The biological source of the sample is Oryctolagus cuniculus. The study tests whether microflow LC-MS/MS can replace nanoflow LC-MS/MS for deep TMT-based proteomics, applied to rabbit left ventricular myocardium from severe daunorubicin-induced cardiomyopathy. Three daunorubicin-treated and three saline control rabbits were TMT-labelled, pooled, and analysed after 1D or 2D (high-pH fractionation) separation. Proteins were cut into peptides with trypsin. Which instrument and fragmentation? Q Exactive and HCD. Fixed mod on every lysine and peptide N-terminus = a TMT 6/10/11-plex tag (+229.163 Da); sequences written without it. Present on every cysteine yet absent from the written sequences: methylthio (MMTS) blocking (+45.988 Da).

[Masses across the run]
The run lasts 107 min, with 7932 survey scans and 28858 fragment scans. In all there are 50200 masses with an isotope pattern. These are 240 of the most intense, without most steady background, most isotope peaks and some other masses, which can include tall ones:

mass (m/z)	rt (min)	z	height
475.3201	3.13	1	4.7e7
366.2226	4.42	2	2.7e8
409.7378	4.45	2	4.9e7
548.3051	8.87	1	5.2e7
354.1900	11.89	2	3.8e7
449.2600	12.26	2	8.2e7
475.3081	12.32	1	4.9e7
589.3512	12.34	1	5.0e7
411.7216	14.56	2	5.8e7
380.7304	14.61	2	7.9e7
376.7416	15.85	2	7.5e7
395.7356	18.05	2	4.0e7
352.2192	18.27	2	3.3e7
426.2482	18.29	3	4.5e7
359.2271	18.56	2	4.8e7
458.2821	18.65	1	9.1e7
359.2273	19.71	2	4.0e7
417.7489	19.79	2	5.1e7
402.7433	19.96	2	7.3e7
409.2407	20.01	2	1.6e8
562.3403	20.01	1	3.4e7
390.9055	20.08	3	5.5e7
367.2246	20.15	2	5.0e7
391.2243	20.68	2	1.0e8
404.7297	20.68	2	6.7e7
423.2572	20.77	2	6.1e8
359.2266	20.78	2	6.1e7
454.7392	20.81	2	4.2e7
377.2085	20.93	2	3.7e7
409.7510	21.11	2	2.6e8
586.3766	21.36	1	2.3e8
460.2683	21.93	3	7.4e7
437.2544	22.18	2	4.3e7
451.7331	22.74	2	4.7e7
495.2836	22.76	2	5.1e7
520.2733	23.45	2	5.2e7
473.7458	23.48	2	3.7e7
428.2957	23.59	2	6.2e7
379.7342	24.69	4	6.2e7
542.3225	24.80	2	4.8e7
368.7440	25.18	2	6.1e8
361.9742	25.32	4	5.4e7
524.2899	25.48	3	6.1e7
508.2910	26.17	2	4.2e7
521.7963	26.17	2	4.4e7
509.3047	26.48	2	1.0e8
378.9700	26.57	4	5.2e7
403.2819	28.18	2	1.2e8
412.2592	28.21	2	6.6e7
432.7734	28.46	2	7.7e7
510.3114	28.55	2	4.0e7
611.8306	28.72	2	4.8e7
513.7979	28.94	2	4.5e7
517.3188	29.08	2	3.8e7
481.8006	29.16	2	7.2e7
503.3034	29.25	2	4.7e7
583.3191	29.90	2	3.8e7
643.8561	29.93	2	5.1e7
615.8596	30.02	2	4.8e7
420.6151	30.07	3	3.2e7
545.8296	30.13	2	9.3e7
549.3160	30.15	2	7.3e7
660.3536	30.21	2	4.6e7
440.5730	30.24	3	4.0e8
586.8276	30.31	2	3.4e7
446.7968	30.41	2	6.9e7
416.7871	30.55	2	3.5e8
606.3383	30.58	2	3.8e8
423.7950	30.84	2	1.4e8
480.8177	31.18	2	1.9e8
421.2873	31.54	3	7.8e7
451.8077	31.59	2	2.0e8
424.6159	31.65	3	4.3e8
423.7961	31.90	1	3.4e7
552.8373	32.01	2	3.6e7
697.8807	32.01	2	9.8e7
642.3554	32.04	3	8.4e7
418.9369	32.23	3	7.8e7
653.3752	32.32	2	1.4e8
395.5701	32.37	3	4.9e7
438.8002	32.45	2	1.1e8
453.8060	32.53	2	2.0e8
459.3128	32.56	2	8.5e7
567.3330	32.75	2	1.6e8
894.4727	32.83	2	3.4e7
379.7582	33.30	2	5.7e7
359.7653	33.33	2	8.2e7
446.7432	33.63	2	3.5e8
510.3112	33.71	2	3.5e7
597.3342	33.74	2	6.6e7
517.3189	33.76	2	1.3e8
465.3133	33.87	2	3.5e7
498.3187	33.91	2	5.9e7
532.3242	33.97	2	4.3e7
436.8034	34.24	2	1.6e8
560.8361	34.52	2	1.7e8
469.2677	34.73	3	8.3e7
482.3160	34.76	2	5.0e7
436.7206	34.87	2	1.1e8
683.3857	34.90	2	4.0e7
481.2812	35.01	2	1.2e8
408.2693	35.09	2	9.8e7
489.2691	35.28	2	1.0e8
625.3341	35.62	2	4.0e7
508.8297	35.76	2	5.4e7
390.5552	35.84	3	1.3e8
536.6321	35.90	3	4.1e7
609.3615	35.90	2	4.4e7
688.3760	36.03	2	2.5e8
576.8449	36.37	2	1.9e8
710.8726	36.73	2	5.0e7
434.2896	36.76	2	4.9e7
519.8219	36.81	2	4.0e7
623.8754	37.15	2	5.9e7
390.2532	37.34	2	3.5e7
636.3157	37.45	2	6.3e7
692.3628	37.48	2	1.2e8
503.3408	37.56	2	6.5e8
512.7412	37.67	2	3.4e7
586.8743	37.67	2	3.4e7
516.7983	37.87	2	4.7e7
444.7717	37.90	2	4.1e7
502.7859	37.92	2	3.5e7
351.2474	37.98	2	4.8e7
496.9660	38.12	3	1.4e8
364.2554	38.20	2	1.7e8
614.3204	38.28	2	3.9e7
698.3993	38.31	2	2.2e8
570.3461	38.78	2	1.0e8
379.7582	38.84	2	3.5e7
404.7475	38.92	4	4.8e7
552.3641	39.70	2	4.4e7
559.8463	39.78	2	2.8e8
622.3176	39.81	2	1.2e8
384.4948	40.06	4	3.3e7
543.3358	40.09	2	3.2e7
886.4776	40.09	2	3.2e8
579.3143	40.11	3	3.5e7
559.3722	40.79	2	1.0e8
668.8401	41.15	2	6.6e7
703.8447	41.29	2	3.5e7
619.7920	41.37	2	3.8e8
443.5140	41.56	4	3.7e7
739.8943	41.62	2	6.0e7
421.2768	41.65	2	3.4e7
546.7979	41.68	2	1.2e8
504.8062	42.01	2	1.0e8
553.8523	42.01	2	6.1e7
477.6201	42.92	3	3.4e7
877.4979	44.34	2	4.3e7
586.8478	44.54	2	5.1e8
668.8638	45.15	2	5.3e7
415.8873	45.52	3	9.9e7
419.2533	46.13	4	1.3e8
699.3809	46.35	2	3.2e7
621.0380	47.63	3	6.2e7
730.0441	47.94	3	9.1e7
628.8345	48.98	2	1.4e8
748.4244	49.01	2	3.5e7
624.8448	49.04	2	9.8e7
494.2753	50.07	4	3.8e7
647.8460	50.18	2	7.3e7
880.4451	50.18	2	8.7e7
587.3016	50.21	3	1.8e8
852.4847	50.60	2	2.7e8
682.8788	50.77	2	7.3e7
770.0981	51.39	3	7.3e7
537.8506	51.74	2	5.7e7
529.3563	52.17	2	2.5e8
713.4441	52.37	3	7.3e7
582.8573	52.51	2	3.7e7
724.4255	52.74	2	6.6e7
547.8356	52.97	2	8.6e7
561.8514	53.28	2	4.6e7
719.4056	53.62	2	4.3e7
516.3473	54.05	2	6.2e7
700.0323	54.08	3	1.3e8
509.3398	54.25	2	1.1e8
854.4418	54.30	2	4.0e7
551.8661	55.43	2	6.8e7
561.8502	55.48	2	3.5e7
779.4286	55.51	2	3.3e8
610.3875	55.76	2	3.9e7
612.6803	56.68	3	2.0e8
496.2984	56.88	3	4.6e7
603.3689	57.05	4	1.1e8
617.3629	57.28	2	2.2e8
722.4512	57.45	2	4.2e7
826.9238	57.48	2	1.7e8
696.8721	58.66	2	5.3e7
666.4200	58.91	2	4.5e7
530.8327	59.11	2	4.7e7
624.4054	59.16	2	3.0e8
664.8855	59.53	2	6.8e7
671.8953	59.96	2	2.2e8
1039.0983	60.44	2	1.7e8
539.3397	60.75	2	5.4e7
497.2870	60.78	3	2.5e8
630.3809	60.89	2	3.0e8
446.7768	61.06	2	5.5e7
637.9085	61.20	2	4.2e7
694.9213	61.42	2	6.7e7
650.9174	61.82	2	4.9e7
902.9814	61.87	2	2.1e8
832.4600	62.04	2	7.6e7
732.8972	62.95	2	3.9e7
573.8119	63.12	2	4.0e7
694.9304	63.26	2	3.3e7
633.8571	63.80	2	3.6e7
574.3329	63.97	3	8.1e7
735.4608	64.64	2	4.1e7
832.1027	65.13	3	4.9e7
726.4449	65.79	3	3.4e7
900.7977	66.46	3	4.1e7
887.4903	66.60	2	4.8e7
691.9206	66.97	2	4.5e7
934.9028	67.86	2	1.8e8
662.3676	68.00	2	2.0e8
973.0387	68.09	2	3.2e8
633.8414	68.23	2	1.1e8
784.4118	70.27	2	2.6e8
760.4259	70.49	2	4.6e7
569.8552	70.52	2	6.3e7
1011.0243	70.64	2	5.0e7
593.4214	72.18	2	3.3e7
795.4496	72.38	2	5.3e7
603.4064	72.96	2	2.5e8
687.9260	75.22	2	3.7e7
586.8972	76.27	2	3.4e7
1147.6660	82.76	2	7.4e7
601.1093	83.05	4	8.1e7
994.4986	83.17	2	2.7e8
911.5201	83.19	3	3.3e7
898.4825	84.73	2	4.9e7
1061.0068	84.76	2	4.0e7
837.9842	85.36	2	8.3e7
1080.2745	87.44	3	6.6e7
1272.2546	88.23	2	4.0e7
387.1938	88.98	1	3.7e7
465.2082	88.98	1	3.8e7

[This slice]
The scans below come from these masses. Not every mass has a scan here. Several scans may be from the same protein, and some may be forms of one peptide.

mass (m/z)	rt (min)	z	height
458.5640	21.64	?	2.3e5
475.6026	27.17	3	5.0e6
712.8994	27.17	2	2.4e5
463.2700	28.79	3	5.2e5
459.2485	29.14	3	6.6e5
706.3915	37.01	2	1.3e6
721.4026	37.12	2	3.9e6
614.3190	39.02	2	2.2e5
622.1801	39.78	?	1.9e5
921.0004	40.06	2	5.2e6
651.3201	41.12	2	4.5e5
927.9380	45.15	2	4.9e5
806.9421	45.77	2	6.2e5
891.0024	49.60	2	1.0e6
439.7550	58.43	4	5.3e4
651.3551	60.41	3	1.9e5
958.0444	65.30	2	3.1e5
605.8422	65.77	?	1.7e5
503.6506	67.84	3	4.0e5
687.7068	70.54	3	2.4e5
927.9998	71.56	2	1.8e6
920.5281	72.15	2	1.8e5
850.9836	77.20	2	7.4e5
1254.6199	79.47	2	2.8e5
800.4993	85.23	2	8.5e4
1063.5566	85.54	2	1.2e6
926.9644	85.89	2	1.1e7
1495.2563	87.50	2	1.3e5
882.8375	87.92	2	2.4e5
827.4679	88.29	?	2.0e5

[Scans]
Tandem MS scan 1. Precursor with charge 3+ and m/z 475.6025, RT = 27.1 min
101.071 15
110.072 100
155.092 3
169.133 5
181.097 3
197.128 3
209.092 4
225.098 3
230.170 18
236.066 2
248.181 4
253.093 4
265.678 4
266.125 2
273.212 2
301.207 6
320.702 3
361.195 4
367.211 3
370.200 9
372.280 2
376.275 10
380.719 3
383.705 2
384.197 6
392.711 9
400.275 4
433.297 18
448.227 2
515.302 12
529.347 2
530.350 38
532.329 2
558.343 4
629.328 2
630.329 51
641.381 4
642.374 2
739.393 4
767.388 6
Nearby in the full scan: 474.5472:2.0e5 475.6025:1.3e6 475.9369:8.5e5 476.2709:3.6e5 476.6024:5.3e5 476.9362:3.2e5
Likeliest peptide: AVDDHQPGK
Probability: 99%
Assignments:
y(1)	376.275
y(2)	433.297
y(3)	530.350
y(3)^2	265.678
b(1)	301.207
b(2)	400.275
b(3)	515.302
b(4)	630.329
b(5)	767.388
b(5)^2	384.197
b(6)^2	448.227
y(4)-NH3	641.381
a(1)	273.212
a(2)	372.280
a(5)	739.393
int DH-CO	225.098
int DH	253.093
int HQ	266.125
Imm-Q	101.071
Imm-H	110.072
intact tag	230.170

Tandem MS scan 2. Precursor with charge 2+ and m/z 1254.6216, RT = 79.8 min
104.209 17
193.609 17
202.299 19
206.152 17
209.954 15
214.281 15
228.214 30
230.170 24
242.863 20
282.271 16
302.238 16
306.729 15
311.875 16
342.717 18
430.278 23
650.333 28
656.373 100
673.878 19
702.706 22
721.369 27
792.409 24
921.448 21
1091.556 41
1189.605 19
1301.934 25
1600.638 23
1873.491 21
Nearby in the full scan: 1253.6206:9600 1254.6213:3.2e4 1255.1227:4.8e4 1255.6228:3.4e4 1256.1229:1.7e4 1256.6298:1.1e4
Likeliest peptide: SGFEAAEVAWPYAEDPEALAR
Probability: 90%
Assignments:
y(4)	430.278
y(6)	656.373
b(4)	650.333
b(5)	721.369
b(6)	792.409
b(7)	921.448
b(9)	1091.556
intact tag	230.170

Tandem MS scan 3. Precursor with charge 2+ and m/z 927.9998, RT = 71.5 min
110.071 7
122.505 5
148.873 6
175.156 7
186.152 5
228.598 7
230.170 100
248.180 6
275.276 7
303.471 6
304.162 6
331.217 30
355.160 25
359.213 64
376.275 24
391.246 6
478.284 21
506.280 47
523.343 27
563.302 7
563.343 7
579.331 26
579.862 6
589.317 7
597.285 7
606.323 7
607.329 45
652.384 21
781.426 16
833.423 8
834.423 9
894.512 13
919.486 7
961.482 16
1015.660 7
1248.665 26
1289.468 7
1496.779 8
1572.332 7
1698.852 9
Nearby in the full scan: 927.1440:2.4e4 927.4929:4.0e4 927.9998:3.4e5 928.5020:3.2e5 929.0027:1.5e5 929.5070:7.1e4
Likeliest peptide: EFTPEQIEEFK
Probability: 99%
Assignments:
y(1)	376.275
y(2)	523.343
y(3)	652.384
y(4)	781.426
y(5)	894.512
y(8)	1248.665
y(10)	1496.779
b(1)	359.213
b(2)	506.280
b(3)	607.329
b(5)	833.423
b(6)	961.482
b(3)-H2O	589.317
a(1)	331.217
a(2)	478.284
a(3)	579.331
parent-NH3^2	919.486
int PEQ	355.160
int PEQIE	597.285
intact tag	230.170

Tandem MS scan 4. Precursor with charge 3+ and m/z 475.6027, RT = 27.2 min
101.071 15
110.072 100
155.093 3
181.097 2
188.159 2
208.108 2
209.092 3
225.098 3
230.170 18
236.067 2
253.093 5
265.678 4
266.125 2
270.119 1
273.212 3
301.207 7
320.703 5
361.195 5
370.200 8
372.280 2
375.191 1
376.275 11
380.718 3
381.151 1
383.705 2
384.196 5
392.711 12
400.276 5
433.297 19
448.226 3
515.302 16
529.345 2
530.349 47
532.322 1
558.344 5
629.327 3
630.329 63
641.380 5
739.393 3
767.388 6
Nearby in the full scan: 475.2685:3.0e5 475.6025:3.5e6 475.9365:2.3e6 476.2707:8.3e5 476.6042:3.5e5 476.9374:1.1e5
Same precursor as scan 1 and at about the same time. Shared peaks include scan 1's b(4), b(5), b(5)^2, b(6)^2, y(1), y(2), y(3) and y(3)^2.
Likeliest peptide: AVDDHQPGK
Probability: 99%
Assignments:
y(1)	376.275
y(2)	433.297
y(3)	530.349
y(3)^2	265.678
b(1)	301.207
b(2)	400.276
b(3)	515.302
b(4)	630.329
b(5)	767.388
b(5)^2	384.196
b(6)^2	448.226
y(4)-NH3	641.380
b(5)-H2O^2	375.191
a(1)	273.212
a(2)	372.280
a(5)	739.393
int DH-CO	225.098
int DH	253.093
int HQ	266.125
int DHQ	381.151
Imm-Q	101.071
Imm-H	110.072
intact tag	230.170

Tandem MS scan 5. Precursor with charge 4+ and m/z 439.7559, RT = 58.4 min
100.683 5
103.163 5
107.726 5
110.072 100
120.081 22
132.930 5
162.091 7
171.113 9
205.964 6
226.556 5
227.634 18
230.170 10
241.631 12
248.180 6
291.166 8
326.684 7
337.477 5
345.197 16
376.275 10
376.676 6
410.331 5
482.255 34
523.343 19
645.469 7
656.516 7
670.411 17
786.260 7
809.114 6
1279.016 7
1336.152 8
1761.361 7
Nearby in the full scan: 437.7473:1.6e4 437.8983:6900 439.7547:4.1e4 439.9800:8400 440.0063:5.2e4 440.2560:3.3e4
Likeliest peptide: N(+0.98)HVAVPTHFFK
Probability: 99%
Assignments:
y(1)	376.275
y(2)	523.343
y(3)	670.411
b(1)	345.197
b(2)	482.255
b(2)^2	241.631
b(3)^2	291.166
b(4)^2	326.684
int VA	171.113
Imm-H	110.072
Imm-F	120.081
intact tag	230.170

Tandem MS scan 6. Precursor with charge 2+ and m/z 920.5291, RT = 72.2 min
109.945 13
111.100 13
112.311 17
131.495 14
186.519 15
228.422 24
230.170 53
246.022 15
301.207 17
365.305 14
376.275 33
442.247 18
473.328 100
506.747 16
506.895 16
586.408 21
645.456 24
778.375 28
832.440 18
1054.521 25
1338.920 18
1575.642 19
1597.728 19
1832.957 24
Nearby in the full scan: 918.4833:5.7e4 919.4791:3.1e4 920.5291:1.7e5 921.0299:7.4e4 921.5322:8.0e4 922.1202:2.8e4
Likeliest peptide: ASSESSYLSILPK
Probability: 99%
Assignments:
y(1)	376.275
y(2)	473.328
y(3)	586.408
b(1)	301.207
b(6)	778.375
b(8)	1054.521
intact tag	230.170

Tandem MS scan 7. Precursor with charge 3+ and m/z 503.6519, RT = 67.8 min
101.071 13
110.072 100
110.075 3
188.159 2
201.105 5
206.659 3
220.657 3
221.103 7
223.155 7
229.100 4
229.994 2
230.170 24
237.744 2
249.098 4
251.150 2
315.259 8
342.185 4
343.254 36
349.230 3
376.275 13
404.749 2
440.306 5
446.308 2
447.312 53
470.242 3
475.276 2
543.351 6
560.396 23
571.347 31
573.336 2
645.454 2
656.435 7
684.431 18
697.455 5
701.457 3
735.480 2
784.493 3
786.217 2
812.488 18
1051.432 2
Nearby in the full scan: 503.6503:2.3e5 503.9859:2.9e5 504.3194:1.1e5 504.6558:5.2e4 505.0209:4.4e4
Likeliest peptide: LPMLQHIAK
Probability: 99%
Assignments:
y(1)	376.275
y(2)	447.312
y(3)	560.396
y(4)	697.455
y(4)^2	349.230
b(1)	343.254
b(2)	440.306
b(3)	571.347
b(4)	684.431
b(5)	812.488
b(6)^2	475.276
y(5)-NH3^2	404.749
a(1)	315.259
a(3)	543.351
a(4)	656.435
a(5)	784.493
int PM-CO	201.105
int HI-CO	223.155
int PM	229.100
int HI	251.150
int PML	342.185
int PMLQ	470.242
Imm-Q	101.071
Imm-H	110.072
intact tag	230.170

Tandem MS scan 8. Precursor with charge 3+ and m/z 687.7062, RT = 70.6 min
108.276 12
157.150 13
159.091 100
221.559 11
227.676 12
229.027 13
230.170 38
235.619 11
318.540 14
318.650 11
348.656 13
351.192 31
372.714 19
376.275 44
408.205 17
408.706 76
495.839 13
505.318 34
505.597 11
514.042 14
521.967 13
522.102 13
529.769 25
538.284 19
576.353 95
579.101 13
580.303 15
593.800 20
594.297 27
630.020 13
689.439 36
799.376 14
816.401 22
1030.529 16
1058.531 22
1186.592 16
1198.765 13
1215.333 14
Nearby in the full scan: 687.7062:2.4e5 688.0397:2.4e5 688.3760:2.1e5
Likeliest peptide: READDLEQWIAEK
Probability: 99%
Assignments:
y(1)	376.275
y(2)	505.318
y(3)	576.353
y(4)	689.439
b(4)^2	351.192
b(5)	816.401
b(5)^2	408.706
b(7)	1058.531
b(7)^2	529.769
b(8)	1186.592
b(8)^2	593.800
b(5)-NH3	799.376
a(7)	1030.529
Imm-W	159.091
intact tag	230.170
b(8)^2 isotope	594.297

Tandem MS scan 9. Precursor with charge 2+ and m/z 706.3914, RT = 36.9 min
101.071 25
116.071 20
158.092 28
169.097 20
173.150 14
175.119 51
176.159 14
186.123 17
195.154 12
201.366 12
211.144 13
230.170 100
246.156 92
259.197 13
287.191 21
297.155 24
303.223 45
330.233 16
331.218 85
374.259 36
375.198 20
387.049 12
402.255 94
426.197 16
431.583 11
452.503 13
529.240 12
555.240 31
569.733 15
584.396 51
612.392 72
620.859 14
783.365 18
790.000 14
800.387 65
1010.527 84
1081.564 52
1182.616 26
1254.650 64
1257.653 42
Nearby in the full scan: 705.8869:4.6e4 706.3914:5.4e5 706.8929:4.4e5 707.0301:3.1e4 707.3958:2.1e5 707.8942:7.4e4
Likeliest peptide: TAPLPAQEEAR
Probability: 99%
Assignments:
y(1)	175.119
y(2)	246.156
y(3)	375.198
y(7)	800.387
y(9)	1010.527
y(10)	1081.564
b(1)	331.218
b(2)	402.255
b(4)	612.392
y(1)-NH3	158.092
y(7)-NH3	783.365
a(1)	303.223
a(2)	374.259
a(4)	584.396
int AP	169.097
int PL	211.144
int PAQ	297.155
int PAQE	426.197
int PAQEE	555.240
Imm-Q	101.071
intact tag	230.170

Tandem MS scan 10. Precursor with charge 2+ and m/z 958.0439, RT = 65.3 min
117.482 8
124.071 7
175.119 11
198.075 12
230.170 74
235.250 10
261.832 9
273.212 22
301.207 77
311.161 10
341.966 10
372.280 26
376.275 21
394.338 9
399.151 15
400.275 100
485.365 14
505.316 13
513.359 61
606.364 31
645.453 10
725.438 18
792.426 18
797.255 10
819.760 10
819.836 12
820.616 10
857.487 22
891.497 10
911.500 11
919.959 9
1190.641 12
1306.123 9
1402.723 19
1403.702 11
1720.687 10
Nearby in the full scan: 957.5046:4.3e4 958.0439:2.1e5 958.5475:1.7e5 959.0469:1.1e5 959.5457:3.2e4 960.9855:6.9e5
Likeliest peptide: AVLPDGEIVADTEK
Probability: 99%
Assignments:
y(1)	376.275
y(2)	505.316
y(3)	606.364
y(5)	792.426
y(6)	891.497
y(9)	1190.641
y(11)	1402.723
b(1)	301.207
b(2)	400.275
b(3)	513.359
b(5)	725.438
b(7)	911.500
a(1)	273.212
a(2)	372.280
a(3)	485.365
int PDGE	399.151
intact tag	230.170

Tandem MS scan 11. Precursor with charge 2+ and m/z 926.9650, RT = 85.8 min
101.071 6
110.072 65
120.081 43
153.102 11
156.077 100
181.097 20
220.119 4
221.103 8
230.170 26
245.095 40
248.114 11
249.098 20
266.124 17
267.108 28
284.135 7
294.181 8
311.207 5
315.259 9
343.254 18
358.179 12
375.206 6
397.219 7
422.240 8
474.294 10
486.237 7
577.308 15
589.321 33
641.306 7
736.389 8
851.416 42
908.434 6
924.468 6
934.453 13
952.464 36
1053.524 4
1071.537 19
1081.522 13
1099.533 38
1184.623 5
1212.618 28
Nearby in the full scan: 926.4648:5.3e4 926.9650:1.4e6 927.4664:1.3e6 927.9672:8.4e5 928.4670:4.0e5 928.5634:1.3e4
Likeliest peptide: LMDFDTFLPM(+15.99)LQH
Probability: 75%
Close rivals: LMDFDTFLP(+15.99)MLQH - 20%
The site of the modification is ambiguous.
Assignments, taking the likeliest candidate:
y(1)	156.077
y(2)	284.135
y(3)	397.219
y(5)	641.306
b(1)	343.254
b(2)	474.294
b(3)	589.321
b(4)	736.389
b(5)	851.416
b(6)	952.464
b(7)	1099.533
b(8)	1212.618
y(2)-H2O	266.124
y(2)-NH3	267.108
y(5)-CH4SO	577.308
b(6)-H2O	934.453
b(7)-H2O	1081.522
a(1)	315.259
a(6)	924.468
a(7)	1071.537
a(8)	1184.623
int PM(+15.99)	245.095
int LPM(+15.99)	358.179
int PM(+15.99)LQ	486.237
Imm-Q	101.071
Imm-H	110.072
Imm-F	120.081
intact tag	230.170

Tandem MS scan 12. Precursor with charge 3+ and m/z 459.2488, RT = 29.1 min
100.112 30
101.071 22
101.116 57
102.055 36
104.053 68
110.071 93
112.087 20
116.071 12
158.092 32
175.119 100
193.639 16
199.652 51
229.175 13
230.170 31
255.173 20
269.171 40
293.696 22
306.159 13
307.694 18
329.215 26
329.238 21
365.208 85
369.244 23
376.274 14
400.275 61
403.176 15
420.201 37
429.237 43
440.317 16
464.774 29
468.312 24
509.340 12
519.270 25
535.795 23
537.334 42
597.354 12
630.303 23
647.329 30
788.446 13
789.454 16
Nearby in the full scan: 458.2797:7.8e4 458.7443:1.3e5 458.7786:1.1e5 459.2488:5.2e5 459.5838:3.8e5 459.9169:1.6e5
Likeliest peptide: RVEDQVNMR
Probability: 99%
Assignments:
y(1)	175.119
y(2)	306.159
y(3)	420.201
y(4)	519.270
y(5)	647.329
b(1)^2	193.639
b(3)^2	307.694
b(4)^2	365.208
b(5)^2	429.237
b(7)^2	535.795
y(1)-NH3	158.092
y(3)-NH3	403.176
y(5)-NH3	630.303
b(2)-NH3	468.312
b(3)-NH3	597.354
Imm-Q	101.071
Imm-E	102.055
Imm-M	104.053
Imm-R-NH3	112.087
intact tag	230.170

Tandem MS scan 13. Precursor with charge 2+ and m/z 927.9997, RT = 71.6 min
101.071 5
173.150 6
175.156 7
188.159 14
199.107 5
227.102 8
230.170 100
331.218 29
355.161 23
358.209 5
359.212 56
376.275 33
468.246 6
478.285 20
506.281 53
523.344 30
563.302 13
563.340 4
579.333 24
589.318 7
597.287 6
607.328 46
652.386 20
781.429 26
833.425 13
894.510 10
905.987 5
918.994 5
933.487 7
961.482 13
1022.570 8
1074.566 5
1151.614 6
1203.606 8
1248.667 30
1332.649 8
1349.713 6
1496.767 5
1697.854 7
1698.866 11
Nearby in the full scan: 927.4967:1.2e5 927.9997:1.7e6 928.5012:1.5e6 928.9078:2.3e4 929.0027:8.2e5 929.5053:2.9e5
Same precursor as scan 3 and at about the same time. Shared peaks include scan 3's b(5), b(6), y(1), y(2), y(3), y(4), y(5) and y(8).
Likeliest peptide: EFTPEQIEEFK
Probability: 99%
Assignments:
y(1)	376.275
y(2)	523.344
y(3)	652.386
y(4)	781.429
y(5)	894.510
y(6)	1022.570
y(7)	1151.614
y(8)	1248.667
y(9)	1349.713
b(1)	359.212
b(2)	506.281
b(3)	607.328
b(5)	833.425
b(6)	961.482
b(7)	1074.566
b(8)	1203.606
b(9)	1332.649
b(3)-H2O	589.318
a(1)	331.218
a(2)	478.285
a(3)	579.333
a(6)	933.487
parent-H2O^2	918.994
int TP	199.107
int PE	227.102
int PEQ	355.161
int PEQI	468.246
int PEQIE	597.287
Imm-Q	101.071
intact tag	230.170

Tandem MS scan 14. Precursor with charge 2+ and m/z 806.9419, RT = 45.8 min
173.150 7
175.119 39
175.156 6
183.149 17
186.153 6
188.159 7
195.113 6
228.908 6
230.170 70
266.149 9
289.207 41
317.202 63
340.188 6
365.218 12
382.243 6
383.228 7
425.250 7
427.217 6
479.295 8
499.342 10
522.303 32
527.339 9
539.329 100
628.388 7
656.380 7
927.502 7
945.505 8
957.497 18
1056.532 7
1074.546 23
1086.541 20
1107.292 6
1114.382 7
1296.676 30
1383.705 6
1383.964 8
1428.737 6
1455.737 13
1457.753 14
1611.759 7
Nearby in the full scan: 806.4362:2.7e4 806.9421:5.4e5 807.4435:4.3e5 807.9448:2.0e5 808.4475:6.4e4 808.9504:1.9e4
Likeliest peptide: SPIESTTEPPAVR
Probability: 99%
Assignments:
y(1)	175.119
y(5)	539.329
y(9)	957.497
y(10)	1086.541
y(12)	1296.676
b(1)	317.202
b(3)	527.339
b(4)	656.380
b(7)	945.505
b(8)	1074.546
y(4)-NH3	425.250
y(5)-NH3	522.303
b(7)-H2O	927.502
b(8)-H2O	1056.532
a(1)	289.207
a(3)	499.342
a(4)	628.388
int PP	195.113
int PPA	266.149
int PIE	340.188
int PPAV	365.218
int PIES	427.217
intact tag	230.170

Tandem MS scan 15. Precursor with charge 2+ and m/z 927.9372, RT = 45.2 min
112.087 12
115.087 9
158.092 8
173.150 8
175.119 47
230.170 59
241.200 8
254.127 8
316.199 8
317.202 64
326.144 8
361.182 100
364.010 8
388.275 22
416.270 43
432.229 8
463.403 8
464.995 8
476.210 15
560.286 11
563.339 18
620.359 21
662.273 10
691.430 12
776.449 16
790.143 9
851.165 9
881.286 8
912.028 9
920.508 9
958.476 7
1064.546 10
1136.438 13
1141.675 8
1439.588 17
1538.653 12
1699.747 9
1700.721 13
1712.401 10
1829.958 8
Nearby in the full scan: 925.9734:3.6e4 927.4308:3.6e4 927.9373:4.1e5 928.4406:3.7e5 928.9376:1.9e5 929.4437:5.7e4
Likeliest peptide: SVFGVGSGGSEGEDGER
Probability: 99%
Assignments:
y(1)	175.119
y(3)	361.182
y(4)	476.210
y(6)	662.273
y(12)	1136.438
b(1)	317.202
b(2)	416.270
b(3)	563.339
b(4)	620.359
b(6)	776.449
b(8)	920.508
y(1)-NH3	158.092
a(2)	388.275
Imm-R-NH3	112.087
intact tag	230.170

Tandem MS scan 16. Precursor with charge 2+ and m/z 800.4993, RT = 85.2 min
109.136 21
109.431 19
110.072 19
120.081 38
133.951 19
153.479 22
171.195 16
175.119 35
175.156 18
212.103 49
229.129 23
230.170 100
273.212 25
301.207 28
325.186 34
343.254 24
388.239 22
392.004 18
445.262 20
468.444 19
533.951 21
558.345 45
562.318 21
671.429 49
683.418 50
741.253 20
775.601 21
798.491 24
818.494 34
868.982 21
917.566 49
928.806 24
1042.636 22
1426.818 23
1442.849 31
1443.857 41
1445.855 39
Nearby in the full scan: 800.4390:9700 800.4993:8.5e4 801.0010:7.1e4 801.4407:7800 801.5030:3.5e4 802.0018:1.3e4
Likeliest peptide: ASGLLFVPNILAR
Probability: 90%
Assignments:
y(1)	175.119
y(6)	683.418
y(9)	1042.636
b(1)	301.207
b(2)	388.239
b(3)	445.262
b(4)	558.345
b(5)	671.429
b(6)	818.494
b(7)	917.566
y(2)-NH3	229.129
a(1)	273.212
int PNI	325.186
Imm-F	120.081
intact tag	230.170

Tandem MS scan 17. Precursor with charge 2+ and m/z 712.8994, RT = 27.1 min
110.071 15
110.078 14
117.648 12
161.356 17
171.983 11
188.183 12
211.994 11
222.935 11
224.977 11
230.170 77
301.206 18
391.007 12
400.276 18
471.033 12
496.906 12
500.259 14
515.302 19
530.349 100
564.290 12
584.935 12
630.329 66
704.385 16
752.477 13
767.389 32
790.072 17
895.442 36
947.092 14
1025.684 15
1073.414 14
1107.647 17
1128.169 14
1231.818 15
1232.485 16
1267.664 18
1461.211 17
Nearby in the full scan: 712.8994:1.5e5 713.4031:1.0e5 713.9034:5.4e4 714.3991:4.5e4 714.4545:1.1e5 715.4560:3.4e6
Same neutral mass as scan 1, at another charge and at about the same time. The peaks in common include scan 1's b(1), b(2), b(3), b(4), b(5) and y(3).
Likeliest peptide: AVDDHQPGK
Probability: 99%
Assignments:
y(3)	530.349
b(1)	301.206
b(2)	400.276
b(3)	515.302
b(4)	630.329
b(5)	767.389
b(6)	895.442
parent-NH3^2	704.385
Imm-H	110.071
intact tag	230.170

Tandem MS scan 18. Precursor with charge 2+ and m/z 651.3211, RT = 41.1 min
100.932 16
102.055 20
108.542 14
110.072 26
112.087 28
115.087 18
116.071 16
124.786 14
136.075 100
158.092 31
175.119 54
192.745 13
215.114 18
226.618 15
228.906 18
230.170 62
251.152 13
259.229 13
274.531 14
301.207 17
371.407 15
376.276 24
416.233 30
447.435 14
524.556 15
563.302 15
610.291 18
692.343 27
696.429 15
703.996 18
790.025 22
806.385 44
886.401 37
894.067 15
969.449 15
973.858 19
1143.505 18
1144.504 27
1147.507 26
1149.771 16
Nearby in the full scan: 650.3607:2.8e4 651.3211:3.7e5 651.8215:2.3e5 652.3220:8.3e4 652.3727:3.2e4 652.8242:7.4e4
Likeliest peptide: ADFENYTGR
Probability: 90%
Assignments:
y(1)	175.119
y(5)	610.291
y(7)	886.401
b(1)	301.207
b(2)	416.233
b(3)	563.302
b(4)	692.343
b(5)	806.385
b(6)	969.449
y(1)-NH3	158.092
y(2)-NH3	215.114
Imm-E	102.055
Imm-R-NH3	112.087
Imm-Y	136.075
intact tag	230.170

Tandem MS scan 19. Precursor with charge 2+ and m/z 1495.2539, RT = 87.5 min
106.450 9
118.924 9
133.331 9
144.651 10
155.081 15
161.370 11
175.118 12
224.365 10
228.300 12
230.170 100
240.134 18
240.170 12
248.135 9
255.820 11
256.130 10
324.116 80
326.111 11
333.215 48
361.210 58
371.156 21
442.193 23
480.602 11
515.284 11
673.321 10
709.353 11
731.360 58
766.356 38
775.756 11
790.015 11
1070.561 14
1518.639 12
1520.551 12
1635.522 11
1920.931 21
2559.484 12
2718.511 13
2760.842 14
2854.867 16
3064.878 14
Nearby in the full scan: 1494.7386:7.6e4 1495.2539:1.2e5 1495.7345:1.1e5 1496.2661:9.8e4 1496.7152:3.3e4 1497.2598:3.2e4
Likeliest peptide: MPGTDAPGIPAALAFGPQVSDTLLDCR picked at isotope +1
Probability: 60%
Assignments:
y(1)	175.118
y(2)	324.116
y(6)	766.356
b(1)	361.210
b(3)	515.284
b(5)	731.360
a(1)	333.215
int PAA	240.134
int PGT	256.130
int PGTD	371.156
int PGTDA	442.193
intact tag	230.170

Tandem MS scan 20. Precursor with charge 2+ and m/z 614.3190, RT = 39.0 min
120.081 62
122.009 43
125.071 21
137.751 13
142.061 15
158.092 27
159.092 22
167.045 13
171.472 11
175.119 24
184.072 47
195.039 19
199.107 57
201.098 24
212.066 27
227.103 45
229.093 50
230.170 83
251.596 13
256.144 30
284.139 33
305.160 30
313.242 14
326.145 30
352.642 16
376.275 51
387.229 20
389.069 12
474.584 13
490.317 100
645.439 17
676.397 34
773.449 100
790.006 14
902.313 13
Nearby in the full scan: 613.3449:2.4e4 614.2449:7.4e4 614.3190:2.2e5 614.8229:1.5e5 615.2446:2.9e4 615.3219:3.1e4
Likeliest peptide: no confident match

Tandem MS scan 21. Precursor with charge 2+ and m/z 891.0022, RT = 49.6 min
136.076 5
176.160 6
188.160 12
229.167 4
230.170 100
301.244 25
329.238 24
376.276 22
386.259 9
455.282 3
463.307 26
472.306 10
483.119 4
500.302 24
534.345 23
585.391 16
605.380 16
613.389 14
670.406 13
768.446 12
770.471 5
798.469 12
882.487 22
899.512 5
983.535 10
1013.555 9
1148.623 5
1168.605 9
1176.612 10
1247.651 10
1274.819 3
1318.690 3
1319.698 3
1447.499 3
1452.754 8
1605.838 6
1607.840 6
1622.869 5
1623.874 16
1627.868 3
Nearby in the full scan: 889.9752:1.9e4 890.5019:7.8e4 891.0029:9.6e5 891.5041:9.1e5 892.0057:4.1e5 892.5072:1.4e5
Likeliest peptide: VGNLGQTNYAASK
Probability: 99%
Assignments:
y(1)	376.276
y(2)	463.307
y(3)	534.345
y(4)	605.380
y(5)	768.446
y(6)	882.487
y(7)	983.535
y(9)	1168.605
y(12)	1452.754
b(1)	329.238
b(2)	386.259
b(3)	500.302
b(4)	613.389
b(5)	670.406
b(6)	798.469
b(7)	899.512
b(8)	1013.555
b(9)	1176.612
b(10)	1247.651
b(11)	1318.690
a(1)	301.244
a(3)	472.306
a(4)	585.391
a(6)	770.471
a(9)	1148.623
Imm-Y	136.076
intact tag	230.170
b(11) isotope	1319.698

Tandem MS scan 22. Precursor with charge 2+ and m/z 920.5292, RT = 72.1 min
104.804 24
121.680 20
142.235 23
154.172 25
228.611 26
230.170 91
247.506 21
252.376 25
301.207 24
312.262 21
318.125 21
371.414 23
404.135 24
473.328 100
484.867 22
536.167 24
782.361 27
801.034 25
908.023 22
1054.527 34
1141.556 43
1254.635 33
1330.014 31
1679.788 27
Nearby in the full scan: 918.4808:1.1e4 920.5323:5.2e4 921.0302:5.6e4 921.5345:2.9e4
The same precursor as scan 6 and at about the same time. Recurring here: scan 6's b(1), b(8) and y(2).
Likeliest peptide: ASSESSYLSILPK
Probability: 90%
Assignments:
y(2)	473.328
b(1)	301.207
b(8)	1054.527
b(9)	1141.556
b(10)	1254.635
intact tag	230.170

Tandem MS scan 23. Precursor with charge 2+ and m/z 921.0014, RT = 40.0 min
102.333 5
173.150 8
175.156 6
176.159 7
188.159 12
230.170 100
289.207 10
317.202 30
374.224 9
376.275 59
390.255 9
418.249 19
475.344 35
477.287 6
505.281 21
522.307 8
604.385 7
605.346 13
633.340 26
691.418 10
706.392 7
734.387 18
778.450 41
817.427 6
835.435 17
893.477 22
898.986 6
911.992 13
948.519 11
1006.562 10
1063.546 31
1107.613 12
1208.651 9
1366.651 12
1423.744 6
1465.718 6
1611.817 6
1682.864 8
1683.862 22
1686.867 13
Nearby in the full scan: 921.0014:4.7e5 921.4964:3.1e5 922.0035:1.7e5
Likeliest peptide: STSQTTIDSSEVK
Probability: 99%
Assignments:
y(1)	376.275
y(2)	475.344
y(3)	604.385
y(4)	691.418
y(5)	778.450
y(6)	893.477
y(7)	1006.562
y(8)	1107.613
y(9)	1208.651
y(11)	1423.744
b(1)	317.202
b(2)	418.249
b(3)	505.281
b(4)	633.340
b(5)	734.387
b(6)	835.435
b(7)	948.519
b(8)	1063.546
b(11)	1366.651
b(12)	1465.718
b(6)-H2O	817.427
a(1)	289.207
a(2)	390.255
a(3)	477.287
a(4)	605.346
a(5)	706.392
parent-H2O^2	911.992
intact tag	230.170

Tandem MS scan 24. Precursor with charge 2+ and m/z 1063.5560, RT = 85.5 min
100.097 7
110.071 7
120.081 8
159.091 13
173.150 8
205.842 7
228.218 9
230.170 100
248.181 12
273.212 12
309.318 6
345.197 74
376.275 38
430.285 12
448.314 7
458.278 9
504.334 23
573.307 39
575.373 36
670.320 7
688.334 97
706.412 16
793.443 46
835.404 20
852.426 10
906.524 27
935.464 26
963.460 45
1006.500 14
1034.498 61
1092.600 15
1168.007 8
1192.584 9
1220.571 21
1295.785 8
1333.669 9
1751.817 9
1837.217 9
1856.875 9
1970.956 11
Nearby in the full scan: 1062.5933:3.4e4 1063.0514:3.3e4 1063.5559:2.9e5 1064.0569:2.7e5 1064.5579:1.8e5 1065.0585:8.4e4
Likeliest peptide: DLDDFQAWLSMAQK
Probability: 99%
Assignments:
y(1)	376.275
y(2)	504.334
y(3)	575.373
y(4)	706.412
y(5)	793.443
y(6)	906.524
y(7)	1092.600
b(1)	345.197
b(2)	458.278
b(3)	573.307
b(4)	688.334
b(5)	835.404
b(6)	963.460
b(7)	1034.498
b(8)	1220.571
b(9)	1333.669
b(4)-H2O	670.320
a(2)	430.285
a(6)	935.464
a(7)	1006.500
a(8)	1192.584
Imm-F	120.081
Imm-W	159.091
intact tag	230.170

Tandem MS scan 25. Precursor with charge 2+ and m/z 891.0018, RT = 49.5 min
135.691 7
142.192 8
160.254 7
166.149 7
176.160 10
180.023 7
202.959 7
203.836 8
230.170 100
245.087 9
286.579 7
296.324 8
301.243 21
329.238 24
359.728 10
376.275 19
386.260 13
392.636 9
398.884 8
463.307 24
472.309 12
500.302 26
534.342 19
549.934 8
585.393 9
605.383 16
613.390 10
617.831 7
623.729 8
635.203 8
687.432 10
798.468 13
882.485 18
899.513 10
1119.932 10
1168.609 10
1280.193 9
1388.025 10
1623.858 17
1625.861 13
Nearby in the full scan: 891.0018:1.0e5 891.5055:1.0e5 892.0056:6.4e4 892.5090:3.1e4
Same precursor as scan 21 and at about the same time. Recurring here: scan 21's b(6), b(7), y(1), y(2), y(3), y(4), y(6) and y(9).
Likeliest peptide: VGNLGQTNYAASK
Probability: 99%
Assignments:
y(1)	376.275
y(2)	463.307
y(3)	534.342
y(4)	605.383
y(6)	882.485
y(9)	1168.609
b(1)	329.238
b(2)	386.260
b(3)	500.302
b(4)	613.390
b(6)	798.468
b(7)	899.513
a(1)	301.243
a(3)	472.309
a(4)	585.393
intact tag	230.170

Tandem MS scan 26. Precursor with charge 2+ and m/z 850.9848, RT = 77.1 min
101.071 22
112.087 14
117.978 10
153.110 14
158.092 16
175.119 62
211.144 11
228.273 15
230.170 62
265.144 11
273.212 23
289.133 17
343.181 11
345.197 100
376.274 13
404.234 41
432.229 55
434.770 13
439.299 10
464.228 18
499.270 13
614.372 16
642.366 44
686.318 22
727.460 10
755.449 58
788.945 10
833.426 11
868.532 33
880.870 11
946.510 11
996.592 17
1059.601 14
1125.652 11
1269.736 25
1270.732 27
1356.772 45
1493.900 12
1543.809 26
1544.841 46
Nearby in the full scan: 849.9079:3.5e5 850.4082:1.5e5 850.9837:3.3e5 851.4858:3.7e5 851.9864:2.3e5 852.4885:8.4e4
Likeliest peptide: DSPLLLQQISAMR
Probability: 99%
Assignments:
y(1)	175.119
y(4)	464.228
y(7)	833.426
y(8)	946.510
y(9)	1059.601
y(11)	1269.736
y(12)	1356.772
b(1)	345.197
b(2)	432.229
b(4)	642.366
b(5)	755.449
b(6)	868.532
b(7)	996.592
y(1)-NH3	158.092
y(2)-NH3	289.133
a(2)	404.234
a(4)	614.372
a(5)	727.460
int PL	211.144
Imm-Q	101.071
Imm-R-NH3	112.087
intact tag	230.170
y(11) isotope	1270.732

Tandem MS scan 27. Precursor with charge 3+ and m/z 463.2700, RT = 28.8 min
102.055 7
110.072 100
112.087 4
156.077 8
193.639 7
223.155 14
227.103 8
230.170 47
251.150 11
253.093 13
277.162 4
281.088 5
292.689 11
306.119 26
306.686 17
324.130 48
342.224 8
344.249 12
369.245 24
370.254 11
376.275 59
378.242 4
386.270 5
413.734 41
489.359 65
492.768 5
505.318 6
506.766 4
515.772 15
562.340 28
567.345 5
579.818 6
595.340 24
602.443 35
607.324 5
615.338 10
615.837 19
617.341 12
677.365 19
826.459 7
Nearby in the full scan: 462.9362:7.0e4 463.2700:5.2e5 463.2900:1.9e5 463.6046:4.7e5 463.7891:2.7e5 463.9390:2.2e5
Likeliest peptide: RPEVDGEK
Probability: 99%
Assignments:
y(1)	376.275
y(2)	505.318
y(3)	562.340
y(4)	677.365
b(1)	386.270
b(1)^2	193.639
b(3)^2	306.686
b(5)	826.459
b(5)^2	413.734
b(7)^2	506.766
y(7)-H2O^2	492.768
b(3)-NH3	595.340
Imm-E	102.055
Imm-R-NH3	112.087
intact tag	230.170

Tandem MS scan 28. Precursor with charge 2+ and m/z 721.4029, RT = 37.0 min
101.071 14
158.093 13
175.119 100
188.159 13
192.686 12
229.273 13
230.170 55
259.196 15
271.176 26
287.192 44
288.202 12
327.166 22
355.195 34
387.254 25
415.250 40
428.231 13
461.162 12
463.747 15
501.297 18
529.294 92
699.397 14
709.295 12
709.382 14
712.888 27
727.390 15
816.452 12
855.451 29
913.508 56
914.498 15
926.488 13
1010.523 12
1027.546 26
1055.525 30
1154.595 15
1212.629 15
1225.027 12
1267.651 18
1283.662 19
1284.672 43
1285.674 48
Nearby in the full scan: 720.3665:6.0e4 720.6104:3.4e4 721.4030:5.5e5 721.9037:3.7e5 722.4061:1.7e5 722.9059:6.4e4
Likeliest peptide: GQNPTQAEVLR
Probability: 99%
Assignments:
y(1)	175.119
y(2)	288.202
y(7)	816.452
y(8)	913.508
y(9)	1027.546
b(1)	287.192
b(2)	415.250
b(3)	529.294
b(5)	727.390
b(6)	855.451
b(7)	926.488
b(8)	1055.525
b(9)	1154.595
y(1)-NH3	158.093
y(2)-NH3	271.176
y(9)-NH3	1010.523
b(5)-H2O	709.382
a(1)	259.196
a(2)	387.254
a(3)	501.297
a(5)	699.397
parent-NH3^2	712.888
int PTQ	327.166
Imm-Q	101.071
intact tag	230.170

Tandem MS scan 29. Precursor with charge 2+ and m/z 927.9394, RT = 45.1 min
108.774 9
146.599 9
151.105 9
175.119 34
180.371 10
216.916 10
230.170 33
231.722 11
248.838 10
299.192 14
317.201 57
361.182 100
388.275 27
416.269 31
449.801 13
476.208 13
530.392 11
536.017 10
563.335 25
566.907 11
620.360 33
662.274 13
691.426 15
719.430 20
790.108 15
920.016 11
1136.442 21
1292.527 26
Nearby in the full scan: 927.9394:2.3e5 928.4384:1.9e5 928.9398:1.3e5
Same precursor as scan 15 and at about the same time. Shared peaks include scan 15's b(2), b(3), b(4), y(1), y(3), y(4), y(6) and y(12).
Likeliest peptide: SVFGVGSGGSEGEDGER
Probability: 99%
Assignments:
y(1)	175.119
y(3)	361.182
y(4)	476.208
y(6)	662.274
y(12)	1136.442
y(14)	1292.527
b(1)	317.201
b(2)	416.269
b(3)	563.335
b(4)	620.360
b(5)	719.430
a(2)	388.275
intact tag	230.170

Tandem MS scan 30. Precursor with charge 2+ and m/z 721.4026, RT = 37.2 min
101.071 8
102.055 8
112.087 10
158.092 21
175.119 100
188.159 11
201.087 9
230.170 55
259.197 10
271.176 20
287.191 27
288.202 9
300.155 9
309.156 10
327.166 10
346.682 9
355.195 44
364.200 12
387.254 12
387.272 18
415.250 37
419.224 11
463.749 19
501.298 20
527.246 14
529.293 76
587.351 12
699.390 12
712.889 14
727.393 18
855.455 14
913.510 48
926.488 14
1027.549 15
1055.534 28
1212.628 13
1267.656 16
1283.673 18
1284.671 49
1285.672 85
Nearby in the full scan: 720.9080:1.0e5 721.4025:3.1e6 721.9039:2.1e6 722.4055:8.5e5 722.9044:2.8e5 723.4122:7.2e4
The same precursor as scan 28 and at about the same time. Recurring here: scan 28's b(5), b(6), b(7), b(8), y(1), y(2), y(8) and y(9).
Likeliest peptide: GQNPTQAEVLR
Probability: 99%
Assignments:
y(1)	175.119
y(2)	288.202
y(3)	387.272
y(5)	587.351
y(8)	913.510
y(9)	1027.549
b(1)	287.191
b(2)	415.250
b(3)	529.293
b(5)	727.393
b(6)	855.455
b(7)	926.488
b(8)	1055.534
y(1)-NH3	158.092
y(2)-NH3	271.176
a(1)	259.197
a(2)	387.254
a(3)	501.298
parent-NH3^2	712.889
int AE	201.087
int AEV	300.155
int PTQ-H2O	309.156
int PTQ	327.166
int PTQAE	527.246
Imm-Q	101.071
Imm-E	102.055
Imm-R-NH3	112.087
intact tag	230.170

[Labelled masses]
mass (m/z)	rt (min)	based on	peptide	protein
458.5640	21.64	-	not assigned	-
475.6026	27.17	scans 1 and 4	AVDDHQPGK	COQ3
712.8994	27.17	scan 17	AVDDHQPGK	COQ3
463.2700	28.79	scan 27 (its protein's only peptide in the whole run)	RPEVDGEK	MRPS28 (rests on one peptide)
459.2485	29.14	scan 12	RVEDQVNMR	SPTB
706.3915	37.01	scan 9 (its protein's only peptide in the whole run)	TAPLPAQEEAR	SIRT2 (rests on one peptide)
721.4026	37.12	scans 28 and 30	GQNPTQAEVLR	MYL3
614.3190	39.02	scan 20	not assigned	-
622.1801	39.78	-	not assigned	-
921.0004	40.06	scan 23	STSQTTIDSSEVK	COQ3
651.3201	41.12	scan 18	ADFENYTGR	PHLDB2
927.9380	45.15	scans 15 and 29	SVFGVGSGGSEGEDGER	Pregnancy zone protein (G1SQV9)
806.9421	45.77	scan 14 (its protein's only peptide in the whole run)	SPIESTTEPPAVR	SEC24 homolog C, COPII coat complex component (A0A5F9DQL5) (rests on one peptide)
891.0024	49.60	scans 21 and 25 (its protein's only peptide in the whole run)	VGNLGQTNYAASK	HSD17B8 (rests on one peptide)
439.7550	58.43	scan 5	N(+0.98)HVAVPTHFFK	ENDOG
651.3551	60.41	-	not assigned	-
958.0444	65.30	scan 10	AVLPDGEIVADTEK	Pregnancy zone protein (G1SQV9)
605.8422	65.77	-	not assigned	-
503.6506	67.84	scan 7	LPMLQHIAK	MYL3
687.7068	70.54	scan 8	READDLEQWIAEK	SPTB
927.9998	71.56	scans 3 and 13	EFTPEQIEEFK	MYL3
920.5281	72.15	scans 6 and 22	ASSESSYLSILPK	PHLDB2
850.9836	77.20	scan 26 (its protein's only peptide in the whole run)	DSPLLLQQISAMR	DCTN1 (rests on one peptide)
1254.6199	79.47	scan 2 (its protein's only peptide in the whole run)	SGFEAAEVAWPYAEDPEALAR	HYI (rests on one peptide)
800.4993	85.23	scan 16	ASGLLFVPNILAR	ENDOG
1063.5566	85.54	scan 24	DLDDFQAWLSMAQK	SPTB
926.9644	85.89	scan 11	LMDFDTFLPM(+15.99)LQH (site uncertain)	MYL3
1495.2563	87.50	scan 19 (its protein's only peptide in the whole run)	MPGTDAPGIPAALAFGPQVSDTLLDCR picked at isotope +1 (uncertain)	DCTN1, if the peptide is right (rests on one peptide)
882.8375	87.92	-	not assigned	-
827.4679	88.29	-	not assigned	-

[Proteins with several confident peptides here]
- Scans 1, 4, 17 and 23: 2 peptides of Ubiquinone biosynthesis O-methyltransferase, mitochondrial (COQ3, A0A5F9CKT2). These scans cover residues 81-93 and 130-138 of its 364 residues.
- Scans 3, 7, 11, 13, 28 and 30: 4 peptides of Myosin light chain 3 (MYL3, G1T375). These scans cover residues 114-124, 153-163 and 177-192 of its 305 residues.
- Scans 5 and 16: 2 peptides of Endonuclease (ENDOG, G1TKJ9). These scans cover residues 223-233 and 275-287 of its 299 residues.
- Scans 6, 18 and 22: 2 peptides of Pleckstrin homology like domain family B member 2 (PHLDB2, U3KMJ1). These scans cover residues 165-173 and 600-612 of its 1381 residues.
- Scans 8, 12 and 24: 3 peptides of Spectrin beta chain (SPTB, G1SD01). These scans cover residues 1023-1036, 1377-1385 and 1651-1663 of its 2283 residues.
- Scans 10, 15 and 29: 2 peptides of Pregnancy zone protein (G1SQV9). These scans cover residues 519-532 and 601-617 of its 1418 residues.